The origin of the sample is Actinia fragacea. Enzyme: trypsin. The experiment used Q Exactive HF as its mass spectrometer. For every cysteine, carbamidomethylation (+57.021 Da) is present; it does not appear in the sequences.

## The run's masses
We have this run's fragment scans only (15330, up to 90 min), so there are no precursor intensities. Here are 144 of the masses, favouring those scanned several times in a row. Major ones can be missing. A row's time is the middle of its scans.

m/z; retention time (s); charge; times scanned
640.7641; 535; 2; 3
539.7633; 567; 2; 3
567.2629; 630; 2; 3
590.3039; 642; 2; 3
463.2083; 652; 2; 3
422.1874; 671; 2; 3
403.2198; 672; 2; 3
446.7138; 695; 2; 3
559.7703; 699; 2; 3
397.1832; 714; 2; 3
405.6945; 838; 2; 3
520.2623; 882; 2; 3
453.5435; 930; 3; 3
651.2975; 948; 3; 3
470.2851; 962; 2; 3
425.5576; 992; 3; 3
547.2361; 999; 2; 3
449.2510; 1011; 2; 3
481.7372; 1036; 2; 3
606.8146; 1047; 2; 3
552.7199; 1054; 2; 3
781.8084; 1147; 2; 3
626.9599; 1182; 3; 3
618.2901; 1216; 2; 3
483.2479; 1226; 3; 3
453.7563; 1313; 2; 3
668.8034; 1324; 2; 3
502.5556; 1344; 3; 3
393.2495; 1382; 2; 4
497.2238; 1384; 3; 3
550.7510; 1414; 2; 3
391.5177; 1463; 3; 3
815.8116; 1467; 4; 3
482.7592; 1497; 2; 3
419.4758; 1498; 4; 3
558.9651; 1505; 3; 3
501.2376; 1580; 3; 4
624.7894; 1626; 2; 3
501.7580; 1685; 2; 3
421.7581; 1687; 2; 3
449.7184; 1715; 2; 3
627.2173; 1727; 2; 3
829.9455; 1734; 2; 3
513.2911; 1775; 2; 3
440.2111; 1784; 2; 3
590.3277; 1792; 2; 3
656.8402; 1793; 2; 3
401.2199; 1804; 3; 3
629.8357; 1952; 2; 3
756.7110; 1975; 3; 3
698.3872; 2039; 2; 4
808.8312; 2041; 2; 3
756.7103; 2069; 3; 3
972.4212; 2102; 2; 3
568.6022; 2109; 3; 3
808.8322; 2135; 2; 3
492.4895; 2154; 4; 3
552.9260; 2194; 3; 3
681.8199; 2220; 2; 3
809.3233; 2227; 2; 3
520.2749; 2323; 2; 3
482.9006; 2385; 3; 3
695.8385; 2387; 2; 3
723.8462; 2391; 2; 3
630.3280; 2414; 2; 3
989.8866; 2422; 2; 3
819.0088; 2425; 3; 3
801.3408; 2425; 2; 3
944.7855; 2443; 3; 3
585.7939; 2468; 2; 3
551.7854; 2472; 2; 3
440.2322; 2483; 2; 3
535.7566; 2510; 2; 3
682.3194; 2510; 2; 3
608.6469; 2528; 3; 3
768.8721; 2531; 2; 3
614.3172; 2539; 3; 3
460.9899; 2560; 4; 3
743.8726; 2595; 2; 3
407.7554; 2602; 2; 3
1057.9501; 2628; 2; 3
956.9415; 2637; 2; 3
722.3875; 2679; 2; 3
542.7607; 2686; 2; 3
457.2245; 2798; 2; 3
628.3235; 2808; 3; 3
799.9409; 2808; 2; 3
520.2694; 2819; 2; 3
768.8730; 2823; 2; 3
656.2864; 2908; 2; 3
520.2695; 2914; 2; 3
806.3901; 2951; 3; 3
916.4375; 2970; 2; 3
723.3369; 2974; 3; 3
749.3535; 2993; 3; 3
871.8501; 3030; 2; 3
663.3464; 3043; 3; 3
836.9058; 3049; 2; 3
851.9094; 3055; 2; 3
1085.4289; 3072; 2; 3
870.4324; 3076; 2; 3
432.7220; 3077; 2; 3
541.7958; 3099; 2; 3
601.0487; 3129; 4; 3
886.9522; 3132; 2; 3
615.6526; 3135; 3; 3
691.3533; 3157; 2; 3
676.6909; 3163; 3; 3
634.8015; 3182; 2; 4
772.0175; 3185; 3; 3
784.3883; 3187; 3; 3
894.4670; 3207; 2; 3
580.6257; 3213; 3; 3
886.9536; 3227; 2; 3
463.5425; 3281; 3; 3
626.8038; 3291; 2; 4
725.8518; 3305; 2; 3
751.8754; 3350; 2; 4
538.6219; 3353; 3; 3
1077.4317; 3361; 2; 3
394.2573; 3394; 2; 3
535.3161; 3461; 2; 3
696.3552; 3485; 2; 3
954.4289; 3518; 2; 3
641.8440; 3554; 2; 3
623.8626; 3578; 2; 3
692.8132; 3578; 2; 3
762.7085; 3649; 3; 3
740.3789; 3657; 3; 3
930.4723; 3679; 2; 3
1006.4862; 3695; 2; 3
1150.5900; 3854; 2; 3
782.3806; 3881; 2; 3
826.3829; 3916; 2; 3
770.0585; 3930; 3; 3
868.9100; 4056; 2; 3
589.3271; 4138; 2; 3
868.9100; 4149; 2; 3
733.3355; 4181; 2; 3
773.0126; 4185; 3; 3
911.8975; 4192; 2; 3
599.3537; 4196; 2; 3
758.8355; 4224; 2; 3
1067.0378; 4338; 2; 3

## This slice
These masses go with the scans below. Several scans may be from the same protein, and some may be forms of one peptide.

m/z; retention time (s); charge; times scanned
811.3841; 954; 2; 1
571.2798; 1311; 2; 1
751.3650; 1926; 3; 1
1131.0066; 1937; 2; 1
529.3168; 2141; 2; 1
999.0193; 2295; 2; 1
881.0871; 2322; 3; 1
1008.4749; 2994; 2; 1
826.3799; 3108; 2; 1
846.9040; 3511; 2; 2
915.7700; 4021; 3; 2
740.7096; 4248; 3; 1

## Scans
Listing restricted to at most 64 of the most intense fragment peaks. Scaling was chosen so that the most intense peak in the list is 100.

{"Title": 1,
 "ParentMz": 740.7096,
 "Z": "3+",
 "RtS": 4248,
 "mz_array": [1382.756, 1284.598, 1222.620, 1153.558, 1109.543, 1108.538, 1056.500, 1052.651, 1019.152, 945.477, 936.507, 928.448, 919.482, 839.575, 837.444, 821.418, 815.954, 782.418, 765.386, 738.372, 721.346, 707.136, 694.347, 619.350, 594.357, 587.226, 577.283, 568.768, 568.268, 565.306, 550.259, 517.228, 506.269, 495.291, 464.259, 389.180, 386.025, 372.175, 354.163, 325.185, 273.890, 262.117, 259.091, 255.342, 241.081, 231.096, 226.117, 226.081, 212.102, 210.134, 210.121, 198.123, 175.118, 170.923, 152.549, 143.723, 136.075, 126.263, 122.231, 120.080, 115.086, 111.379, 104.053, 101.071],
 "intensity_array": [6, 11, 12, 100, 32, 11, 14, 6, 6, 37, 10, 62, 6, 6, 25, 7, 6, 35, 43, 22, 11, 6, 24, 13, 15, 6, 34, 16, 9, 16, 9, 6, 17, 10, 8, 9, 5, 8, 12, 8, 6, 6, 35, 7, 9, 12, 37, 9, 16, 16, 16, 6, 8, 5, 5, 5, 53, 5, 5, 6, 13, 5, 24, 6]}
Labelled peaks: nothing assigned
Matches: not identified

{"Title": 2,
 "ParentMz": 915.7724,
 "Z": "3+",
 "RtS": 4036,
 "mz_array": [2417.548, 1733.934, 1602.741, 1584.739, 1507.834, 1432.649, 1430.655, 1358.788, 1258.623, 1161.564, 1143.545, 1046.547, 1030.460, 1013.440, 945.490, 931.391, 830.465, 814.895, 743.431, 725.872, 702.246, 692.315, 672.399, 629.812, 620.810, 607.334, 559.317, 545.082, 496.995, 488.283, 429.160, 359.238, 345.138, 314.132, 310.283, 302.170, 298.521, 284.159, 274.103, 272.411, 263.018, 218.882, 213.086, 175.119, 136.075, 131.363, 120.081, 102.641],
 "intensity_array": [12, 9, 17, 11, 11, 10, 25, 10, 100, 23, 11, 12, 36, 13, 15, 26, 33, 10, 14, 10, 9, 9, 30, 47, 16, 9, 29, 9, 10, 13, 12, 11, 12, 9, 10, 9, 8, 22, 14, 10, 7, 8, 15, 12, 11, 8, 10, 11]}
Labelled peaks: 175.119 = y1 +R; 359.238 = y3 +AI; 488.283 = y4 +E; 559.317 = y5 +A; 672.399 = y6 +I; 743.431 = y7 +A; 830.465 = y8 +S; 945.490 = y9 +D; 1046.547 = y10 +T; 1161.564 = y11 +D; 1258.623 = y12 +P; 629.812 = y12^2; 1430.655 = y14 +GD; 1602.741 = y16 +AT; 302.170 = b3 +TSL; 931.391 = b9; 1030.460 = b10 +V; 1143.545 = b11 +I; 1584.739 = b16; 620.810 = y12-H2O^2; 284.159 = b3-H2O; 1013.440 = b10-NH3; 213.086 = DP internal; 274.103 = TGD internal; 314.132 = PDT internal; 345.138 = ATGD internal; 429.160 = DPDT internal
Matches:
1) TSLVDEDGNVIATGDPDTDSAIAEAIR (very strong)
Protein: Band 4.1-like protein 1 (LOC116288924, A0A6P8HGD4, Actinia tenebrosa)

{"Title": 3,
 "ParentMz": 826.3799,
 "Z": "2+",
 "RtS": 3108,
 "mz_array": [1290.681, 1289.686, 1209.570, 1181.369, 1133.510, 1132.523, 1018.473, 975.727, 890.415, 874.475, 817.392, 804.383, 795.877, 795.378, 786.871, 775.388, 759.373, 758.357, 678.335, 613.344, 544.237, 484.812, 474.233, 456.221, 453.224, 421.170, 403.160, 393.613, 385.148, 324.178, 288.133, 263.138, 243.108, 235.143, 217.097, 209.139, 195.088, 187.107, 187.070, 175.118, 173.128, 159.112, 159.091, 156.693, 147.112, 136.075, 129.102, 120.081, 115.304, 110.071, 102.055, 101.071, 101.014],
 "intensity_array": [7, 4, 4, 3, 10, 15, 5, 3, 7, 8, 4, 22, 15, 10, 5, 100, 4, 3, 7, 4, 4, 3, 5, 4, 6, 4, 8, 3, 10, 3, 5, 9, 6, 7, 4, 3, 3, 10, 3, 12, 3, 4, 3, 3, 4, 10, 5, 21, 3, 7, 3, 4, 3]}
Labelled peaks: 175.118 = y1 +R; 453.224 = y3 +FM; 678.335 = y5 +PQ; 775.388 = y6 +P; 890.415 = y7 +D; 1018.473 = y8 +Q; 1132.523 = y9 +N; 187.070 = b2 +EG; 421.170 = b4 +FS; 758.357 = y6-NH3; 403.160 = b4-H2O; 102.055 = a1; 159.112 = SV-CO internal; 187.107 = SV internal; 243.108 = NQ internal; 101.071 = imm. Q; 120.081 = imm. F
Matches:
1) EGFSVNQDPPQFMR (very strong)
Protein: Band 4.1-like protein 1 (LOC116288924, A0A6P8HGD4, Actinia tenebrosa)

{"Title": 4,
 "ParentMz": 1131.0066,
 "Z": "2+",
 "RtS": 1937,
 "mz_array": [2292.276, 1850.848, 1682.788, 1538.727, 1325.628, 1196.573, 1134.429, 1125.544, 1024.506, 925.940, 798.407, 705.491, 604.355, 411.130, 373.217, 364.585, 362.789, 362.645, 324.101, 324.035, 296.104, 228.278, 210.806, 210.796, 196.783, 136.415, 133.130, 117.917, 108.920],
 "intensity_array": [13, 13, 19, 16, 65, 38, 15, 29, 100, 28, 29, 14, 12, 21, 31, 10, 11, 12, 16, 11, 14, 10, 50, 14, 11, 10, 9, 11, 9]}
Labelled peaks: 373.217 = y3 +PTR; 798.407 = y7; 1024.506 = y9 +PE; 1125.544 = y10 +T; 1196.573 = y11 +A; 1325.628 = y12 +E; 1538.727 = y14 +NV; 1682.788 = y16 +GS; 925.940 = y18^2 +PA; 324.101 = b2 +CY; 411.130 = b3 +S; 296.104 = a2
Matches:
1) CYSPAGSNVEATPEPQAEPTR (very strong)
Protein: Band 4.1-like protein 1 (LOC116288924, A0A6P8HGD4, Actinia tenebrosa)

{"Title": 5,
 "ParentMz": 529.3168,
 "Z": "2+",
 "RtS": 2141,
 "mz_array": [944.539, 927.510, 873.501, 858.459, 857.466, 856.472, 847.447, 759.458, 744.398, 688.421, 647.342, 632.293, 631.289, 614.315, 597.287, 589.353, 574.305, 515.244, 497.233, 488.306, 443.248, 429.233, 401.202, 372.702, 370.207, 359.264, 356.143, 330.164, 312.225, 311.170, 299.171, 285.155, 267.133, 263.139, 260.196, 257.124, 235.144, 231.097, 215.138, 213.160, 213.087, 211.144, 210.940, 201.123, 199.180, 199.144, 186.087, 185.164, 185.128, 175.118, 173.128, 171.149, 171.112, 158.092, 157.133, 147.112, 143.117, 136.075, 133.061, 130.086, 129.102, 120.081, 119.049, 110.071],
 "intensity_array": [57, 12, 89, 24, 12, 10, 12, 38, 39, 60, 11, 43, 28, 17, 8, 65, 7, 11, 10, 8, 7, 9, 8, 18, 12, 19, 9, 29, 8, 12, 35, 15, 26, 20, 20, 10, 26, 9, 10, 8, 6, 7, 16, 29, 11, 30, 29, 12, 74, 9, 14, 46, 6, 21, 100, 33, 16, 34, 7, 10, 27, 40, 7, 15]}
Labelled peaks: 147.112 = y1 +K; 260.196 = y2 +I; 359.264 = y3 +V; 488.306 = y4 +E; 589.353 = y5 +T; 688.421 = y6 +V; 759.458 = y7 +A; 873.501 = y8 +N; 944.539 = y9 +A; 185.128 = b2 +IA; 299.171 = b3 +N; 370.207 = b4 +A; 129.102 = y1-H2O; 130.086 = y1-NH3; 856.472 = y8-NH3; 927.510 = y9-NH3; 157.133 = a2; 143.117 = AV-CO internal; 158.092 = AN-CO internal; 171.112 = AV internal; 173.128 = VT-CO internal; 185.164 = VI-CO internal; 186.087 = AN internal; 201.123 = VT internal; 213.087 = TE-H2O internal; 213.160 = VI internal; 231.097 = TE internal; 257.124 = ANA internal; 285.155 = NAV internal; 330.164 = VTE internal; 401.202 = AVTE internal; 429.233 = VTEV internal; 443.248 = TEVI internal
Matches:
1) IANAVTEVIK (very strong)
Protein: Uncharacterized protein LOC116299097 (LOC116299097, A0A6P8ICP7, Actinia tenebrosa)

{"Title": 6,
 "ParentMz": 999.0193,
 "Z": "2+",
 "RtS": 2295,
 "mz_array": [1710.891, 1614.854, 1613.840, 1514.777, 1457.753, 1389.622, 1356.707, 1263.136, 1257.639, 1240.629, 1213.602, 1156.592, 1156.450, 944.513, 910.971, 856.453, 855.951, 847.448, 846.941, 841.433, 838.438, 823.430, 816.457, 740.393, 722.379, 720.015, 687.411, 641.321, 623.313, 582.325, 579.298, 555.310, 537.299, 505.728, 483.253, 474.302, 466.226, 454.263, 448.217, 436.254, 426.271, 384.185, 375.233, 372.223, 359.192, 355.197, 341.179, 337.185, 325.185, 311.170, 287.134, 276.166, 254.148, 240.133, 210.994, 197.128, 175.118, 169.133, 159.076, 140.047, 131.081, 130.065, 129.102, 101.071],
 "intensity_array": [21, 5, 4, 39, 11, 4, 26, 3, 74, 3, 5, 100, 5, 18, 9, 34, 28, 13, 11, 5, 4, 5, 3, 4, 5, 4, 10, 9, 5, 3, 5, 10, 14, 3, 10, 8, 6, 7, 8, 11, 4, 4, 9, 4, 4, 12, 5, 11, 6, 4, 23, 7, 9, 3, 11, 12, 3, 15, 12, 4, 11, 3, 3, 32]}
Labelled peaks: 175.118 = y1 +R; 276.166 = y2 +T; 375.233 = y3 +V; 474.302 = y4 +V; 687.411 = y7 +GGV; 816.457 = y8 +E; 944.513 = y9 +Q; 1156.592 = y11 +PD; 1257.639 = y12 +T; 1356.707 = y13 +V; 1457.753 = y14 +T; 1514.777 = y15 +G; 1613.840 = y16 +V; 1710.891 = y17 +P; 855.951 = y17^2; 159.076 = b2 +SA; 287.134 = b3 +Q; 384.185 = b4 +P; 483.253 = b5 +V; 641.321 = b7 +GT; 740.393 = b8 +V; 841.433 = b9 +T; 846.941 = y17-H2O^2; 910.971 = y18-H2O^2; 466.226 = b5-NH3; 623.313 = b7-H2O; 722.379 = b8-H2O; 823.430 = b9-H2O; 131.081 = a2; 169.133 = PV-CO internal; 197.128 = PV internal; 254.148 = PVG internal; 325.185 = QPV internal; 355.197 = PVGT internal; 359.192 = GTVT internal; 454.263 = PVGTV internal; 555.310 = PVGTVT internal; 101.071 = imm. Q; 847.448 = y17-H2O^2+i; 856.453 = y17^2+i; 1614.854 = y16+i
Matches:
1) SAQPVGTVTPDQEGGVVVTR (very strong)
Protein: Band 4.1-like protein 1 (LOC116288924, A0A6P8HGD4, Actinia tenebrosa)

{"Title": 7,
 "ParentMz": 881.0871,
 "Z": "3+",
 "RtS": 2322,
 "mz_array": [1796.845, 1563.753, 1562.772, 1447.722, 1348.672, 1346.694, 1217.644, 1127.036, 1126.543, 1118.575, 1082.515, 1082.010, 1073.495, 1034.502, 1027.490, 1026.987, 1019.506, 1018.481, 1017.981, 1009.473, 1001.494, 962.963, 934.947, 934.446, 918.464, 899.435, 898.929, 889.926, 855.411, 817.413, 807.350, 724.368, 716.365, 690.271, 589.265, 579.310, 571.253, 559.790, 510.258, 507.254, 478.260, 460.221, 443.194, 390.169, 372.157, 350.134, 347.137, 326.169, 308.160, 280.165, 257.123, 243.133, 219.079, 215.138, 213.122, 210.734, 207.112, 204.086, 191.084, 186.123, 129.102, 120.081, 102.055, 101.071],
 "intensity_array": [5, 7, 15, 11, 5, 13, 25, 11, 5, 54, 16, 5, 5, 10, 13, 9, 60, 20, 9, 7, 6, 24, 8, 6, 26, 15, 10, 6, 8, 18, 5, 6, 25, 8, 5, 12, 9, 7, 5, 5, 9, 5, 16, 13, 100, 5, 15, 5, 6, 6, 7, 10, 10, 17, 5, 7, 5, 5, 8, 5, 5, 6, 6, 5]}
Labelled peaks: 478.260 = y4; 579.310 = y5 +T; 716.365 = y6 +H; 817.413 = y7 +T; 918.464 = y8 +T; 1019.506 = y9 +T; 510.258 = y9^2; 1118.575 = y10 +V; 559.790 = y10^2; 1217.644 = y11 +V; 1346.694 = y12 +E; 1447.722 = y13 +T; 724.368 = y13^2; 1562.772 = y14 +D; 855.411 = y15^2 +F; 1796.845 = y16 +S; 898.929 = y16^2; 934.446 = y17^2 +A; 962.963 = y18^2 +G; 1026.987 = y19^2 +Q; 1126.543 = y21^2 +AQ; 243.133 = b2 +EI; 390.169 = b3 +M[+15.9949]; 589.265 = b5 +AQ; 1082.515 = b20^2; 1001.494 = y9-H2O; 889.926 = y16-H2O^2; 1017.981 = y19-H2O^2; 1018.481 = y19-NH3^2; 1082.010 = y20-H2O^2; 326.169 = b3-CH4SO; 372.157 = b3-H2O; 443.194 = b4-H2O; 571.253 = b5-H2O; 1073.495 = b20-H2O^2; 102.055 = a1; 215.138 = a2; 191.084 = M[+15.9949]A-CO internal; 219.079 = M[+15.9949]A internal; 257.123 = QQ internal; 347.137 = M[+15.9949]AQ internal; 350.134 = SFD internal; 460.221 = IM[+15.9949]AQ internal; 101.071 = imm. Q; 120.081 = imm. F; 899.435 = y16^2+i; 934.947 = y17^2+i; 1027.490 = y19^2+i; 1127.036 = y21^2+i
Matches:
1) EIM[+15.9949]AQQGASFDTEVVTTTHTTTTR (very strong)
Protein: Band 4.1-like protein 1 (LOC116288924, A0A6P8HGD4, Actinia tenebrosa)

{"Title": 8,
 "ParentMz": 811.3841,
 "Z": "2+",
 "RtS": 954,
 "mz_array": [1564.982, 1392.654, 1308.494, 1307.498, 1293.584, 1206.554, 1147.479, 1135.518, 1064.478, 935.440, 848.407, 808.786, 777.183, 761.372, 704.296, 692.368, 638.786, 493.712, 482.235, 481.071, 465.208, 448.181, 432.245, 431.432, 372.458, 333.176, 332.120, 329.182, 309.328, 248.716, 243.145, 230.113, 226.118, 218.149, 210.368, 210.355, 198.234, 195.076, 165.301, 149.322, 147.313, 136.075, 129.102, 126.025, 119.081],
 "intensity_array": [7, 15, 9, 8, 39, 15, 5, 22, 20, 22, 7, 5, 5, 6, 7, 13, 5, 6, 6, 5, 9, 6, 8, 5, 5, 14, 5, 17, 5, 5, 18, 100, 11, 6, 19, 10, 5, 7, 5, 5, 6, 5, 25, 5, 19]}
Labelled peaks: 218.149 = y2 +AK; 333.176 = y3 +D; 432.245 = y4 +V; 761.372 = y7 +NTN; 848.407 = y8 +S; 935.440 = y9 +S; 1064.478 = y10 +E; 1135.518 = y11 +A; 1206.554 = y12 +A; 1293.584 = y13 +S; 1392.654 = y14 +V; 230.113 = b2 +TQ; 329.182 = b3 +V; 129.102 = y1-H2O; 638.786 = y13-NH3^2
Matches:
1) TQVSAAESSNTNVDAK (very strong)
Protein: Ataxin-2 homolog isoform X1 (LOC116288778, A0A6P8H899, Actinia tenebrosa)

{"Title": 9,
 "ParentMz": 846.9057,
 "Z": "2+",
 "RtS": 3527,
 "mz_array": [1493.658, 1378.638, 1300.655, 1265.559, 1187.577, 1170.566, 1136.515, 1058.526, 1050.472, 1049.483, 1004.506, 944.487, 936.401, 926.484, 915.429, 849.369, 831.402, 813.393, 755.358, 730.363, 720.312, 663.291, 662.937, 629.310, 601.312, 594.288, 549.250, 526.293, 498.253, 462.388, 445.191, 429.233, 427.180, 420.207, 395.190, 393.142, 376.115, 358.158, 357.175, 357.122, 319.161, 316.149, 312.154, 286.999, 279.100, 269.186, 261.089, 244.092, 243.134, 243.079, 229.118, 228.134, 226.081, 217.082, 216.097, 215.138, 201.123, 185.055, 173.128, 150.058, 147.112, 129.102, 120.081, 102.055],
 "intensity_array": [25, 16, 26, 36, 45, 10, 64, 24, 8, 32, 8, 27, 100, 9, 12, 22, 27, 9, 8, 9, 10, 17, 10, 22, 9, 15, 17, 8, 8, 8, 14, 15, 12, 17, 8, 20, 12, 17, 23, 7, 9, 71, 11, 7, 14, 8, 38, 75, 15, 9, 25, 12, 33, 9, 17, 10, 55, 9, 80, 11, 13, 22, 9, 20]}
Labelled peaks: 150.058 = y1 +M; 279.100 = y2 +E; 393.142 = y3 +N; 629.310 = b5; 730.363 = b6 +T; 831.402 = b7 +T; 944.487 = b8 +L; 1058.526 = b9 +N; 1187.577 = b10 +E; 594.288 = b10^2; 1300.655 = b11 +L; 261.089 = y2-H2O; 376.115 = y3-NH3; 813.393 = b7-H2O; 926.484 = b8-H2O; 601.312 = a5; 357.175 = LNE internal; 102.055 = imm. E
Matches:
1) KEELETTLNELNEM (very strong)
Protein: Tropomyosin-like (LOC116303629, A0A6P8IPS3, Actinia tenebrosa)

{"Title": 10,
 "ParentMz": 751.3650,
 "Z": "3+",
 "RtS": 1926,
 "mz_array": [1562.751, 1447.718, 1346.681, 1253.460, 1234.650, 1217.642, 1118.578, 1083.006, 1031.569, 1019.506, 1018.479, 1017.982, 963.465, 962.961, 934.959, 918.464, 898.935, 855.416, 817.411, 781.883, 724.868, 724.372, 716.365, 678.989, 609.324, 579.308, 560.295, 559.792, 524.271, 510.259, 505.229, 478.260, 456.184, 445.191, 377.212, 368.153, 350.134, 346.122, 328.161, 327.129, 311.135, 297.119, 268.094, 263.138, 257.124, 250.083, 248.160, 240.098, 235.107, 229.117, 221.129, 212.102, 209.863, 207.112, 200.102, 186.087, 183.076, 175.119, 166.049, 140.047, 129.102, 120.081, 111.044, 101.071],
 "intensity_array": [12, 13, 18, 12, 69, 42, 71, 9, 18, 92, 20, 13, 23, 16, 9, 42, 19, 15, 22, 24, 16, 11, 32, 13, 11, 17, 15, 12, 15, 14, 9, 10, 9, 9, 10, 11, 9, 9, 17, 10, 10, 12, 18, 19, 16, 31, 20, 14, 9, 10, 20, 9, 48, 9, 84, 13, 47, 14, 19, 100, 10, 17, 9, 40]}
Against scan 7, the neutral mass is about 389.17 Da lighter. Shared peaks include that scan's y11, y12, y13, y13^2, y14, y15^2, y16^2 and y18^2. Shifted by that mass: scan 7's b5 to 200.102 (b2 here).
Labelled peaks: 175.119 = y1 +R; 377.212 = y3 +TT; 478.260 = y4 +T; 579.308 = y5 +T; 716.365 = y6 +H; 817.411 = y7 +T; 918.464 = y8 +T; 1019.506 = y9 +T; 510.259 = y9^2; 1118.578 = y10 +V; 559.792 = y10^2; 1217.642 = y11 +V; 609.324 = y11^2; 1346.681 = y12 +E; 1447.718 = y13 +T; 724.372 = y13^2; 1562.751 = y14 +D; 781.883 = y14^2; 855.416 = y15^2 +F; 898.935 = y16^2 +S; 962.961 = y18^2 +GA; 200.102 = b2 +AQ; 328.161 = b3 +Q; 1017.982 = y19-H2O^2; 1018.479 = y19-NH3^2; 183.076 = b2-NH3; 311.135 = b3-NH3; 368.153 = b4-NH3; 186.087 = QG internal; 207.112 = SF-CO internal; 229.117 = EV internal; 235.107 = SF internal; 257.124 = QQ internal; 346.122 = DTE internal; 350.134 = SFD internal; 445.191 = DTEV internal; 101.071 = imm. Q; 120.081 = imm. F; 560.295 = y10^2+i; 724.868 = y13^2+i; 963.465 = y18^2+i
Matches:
1) AQQGASFDTEVVTTTHTTTTR (very strong)
Protein: Band 4.1-like protein 1 (LOC116288924, A0A6P8HGD4, Actinia tenebrosa)

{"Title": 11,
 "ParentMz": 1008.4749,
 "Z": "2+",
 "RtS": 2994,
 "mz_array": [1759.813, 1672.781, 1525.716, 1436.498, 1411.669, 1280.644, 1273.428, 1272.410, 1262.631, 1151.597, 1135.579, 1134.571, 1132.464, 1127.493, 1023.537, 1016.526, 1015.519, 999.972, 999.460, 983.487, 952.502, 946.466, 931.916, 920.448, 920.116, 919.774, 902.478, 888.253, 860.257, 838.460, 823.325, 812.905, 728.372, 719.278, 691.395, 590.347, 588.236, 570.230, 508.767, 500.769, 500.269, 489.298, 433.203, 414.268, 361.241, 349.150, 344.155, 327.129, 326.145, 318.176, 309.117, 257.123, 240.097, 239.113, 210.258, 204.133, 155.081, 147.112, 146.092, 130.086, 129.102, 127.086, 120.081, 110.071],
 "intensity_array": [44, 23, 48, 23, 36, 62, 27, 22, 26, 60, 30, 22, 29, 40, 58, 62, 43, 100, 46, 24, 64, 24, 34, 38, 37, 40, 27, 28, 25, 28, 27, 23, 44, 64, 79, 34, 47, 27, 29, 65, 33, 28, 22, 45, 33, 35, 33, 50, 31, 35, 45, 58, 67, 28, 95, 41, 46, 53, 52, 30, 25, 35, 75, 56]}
Labelled peaks: 147.112 = y1 +K; 361.241 = y3 +TL; 489.298 = y4 +Q; 590.347 = y5 +T; 691.395 = y6 +T; 838.460 = y7 +F; 952.502 = y8 +N; 1023.537 = y9 +A; 1151.597 = y10 +Q; 1280.644 = y11 +E; 1411.669 = y12 +M; 1525.716 = y13 +N; 1672.781 = y14 +F; 1759.813 = y15 +S; 257.123 = b2 +QQ; 344.155 = b3 +S; 129.102 = y1-H2O; 130.086 = y1-NH3; 1134.571 = y10-NH3; 1262.631 = y11-H2O; 239.113 = b2-H2O; 240.097 = b2-NH3; 326.145 = b3-H2O; 327.129 = b3-NH3; 588.236 = b5-NH3; 719.278 = b6-NH3; 999.460 = parent-H2O^2; 999.972 = parent-NH3^2; 349.150 = SFN internal; 120.081 = imm. F; 1135.579 = y10-NH3+i
Matches:
1) QQSFNMEQANFTTQTLK (very strong)
Protein: Charged multivesicular body protein 5 (LOC116302441, A0A6P8ILD7, Actinia tenebrosa)

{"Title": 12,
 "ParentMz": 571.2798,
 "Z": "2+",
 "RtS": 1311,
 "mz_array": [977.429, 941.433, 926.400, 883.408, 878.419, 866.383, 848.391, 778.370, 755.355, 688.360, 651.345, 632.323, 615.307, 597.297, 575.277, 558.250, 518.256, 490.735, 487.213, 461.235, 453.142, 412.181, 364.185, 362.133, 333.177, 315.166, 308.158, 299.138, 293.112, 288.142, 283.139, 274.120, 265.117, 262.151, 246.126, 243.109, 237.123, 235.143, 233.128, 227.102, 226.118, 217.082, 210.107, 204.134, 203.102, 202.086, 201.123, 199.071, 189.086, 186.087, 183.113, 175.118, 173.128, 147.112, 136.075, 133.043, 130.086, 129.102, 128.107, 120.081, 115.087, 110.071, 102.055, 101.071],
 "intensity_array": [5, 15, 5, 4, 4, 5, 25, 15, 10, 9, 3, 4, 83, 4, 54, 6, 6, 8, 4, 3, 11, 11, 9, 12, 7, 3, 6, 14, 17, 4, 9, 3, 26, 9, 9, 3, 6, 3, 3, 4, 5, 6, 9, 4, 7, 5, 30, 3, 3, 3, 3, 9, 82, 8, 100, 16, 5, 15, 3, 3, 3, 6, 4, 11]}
Labelled peaks: 147.112 = y1 +K; 204.134 = y2 +G; 333.177 = y3 +E; 461.235 = y4 +Q; 518.256 = y5 +G; 615.307 = y6 +P; 308.158 = y6^2; 778.370 = y7 +Y; 941.433 = y8 +Y; 201.123 = b2 +TV; 364.185 = b3 +Y; 129.102 = y1-H2O; 130.086 = y1-NH3; 315.166 = y3-H2O; 597.297 = y6-H2O; 183.113 = b2-H2O; 977.429 = b9-H2O; 173.128 = a2; 186.087 = GQ internal; 283.139 = PGQ internal; 412.181 = PGQE internal; 101.071 = imm. Q; 102.055 = imm. E; 136.075 = imm. Y
Matches:
1) TVYYPGQEGK (very strong)
Protein: Band 4.1-like protein 1 (LOC116288924, A0A6P8HGD4, Actinia tenebrosa)

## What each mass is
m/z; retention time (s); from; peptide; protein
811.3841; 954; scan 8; TQVSAAESSNTNVDAK; Ataxin-2 homolog isoform X1 (A0A6P8H899)
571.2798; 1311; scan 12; TVYYPGQEGK; Band 4.1-like protein 1 (A0A6P8HGD4)
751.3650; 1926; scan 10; AQQGASFDTEVVTTTHTTTTR; Band 4.1-like protein 1 (A0A6P8HGD4)
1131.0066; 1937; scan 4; CYSPAGSNVEATPEPQAEPTR; Band 4.1-like protein 1 (A0A6P8HGD4)
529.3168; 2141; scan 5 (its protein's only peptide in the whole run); IANAVTEVIK; Uncharacterized protein LOC116299097 (A0A6P8ICP7) (rests on one peptide)
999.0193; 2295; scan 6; SAQPVGTVTPDQEGGVVVTR; Band 4.1-like protein 1 (A0A6P8HGD4)
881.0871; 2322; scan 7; EIM[+15.9949]AQQGASFDTEVVTTTHTTTTR; Band 4.1-like protein 1 (A0A6P8HGD4)
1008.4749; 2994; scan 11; QQSFNMEQANFTTQTLK; Charged multivesicular body protein 5 (A0A6P8ILD7)
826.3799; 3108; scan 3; EGFSVNQDPPQFMR; Band 4.1-like protein 1 (A0A6P8HGD4)
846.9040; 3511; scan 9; KEELETTLNELNEM; Tropomyosin-like (A0A6P8IPS3)
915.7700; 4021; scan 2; TSLVDEDGNVIATGDPDTDSAIAEAIR; Band 4.1-like protein 1 (A0A6P8HGD4)
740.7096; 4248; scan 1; unknown; -

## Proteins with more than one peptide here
- Scans 2, 3, 4, 6, 7, 10 and 12: 7 peptides of Band 4.1-like protein 1 (LOC116288924, A0A6P8HGD4, Actinia tenebrosa). These scans cover residues 340-353, 443-452, 647-667, 786-805, 853-876 and 888-914 of its 938 residues.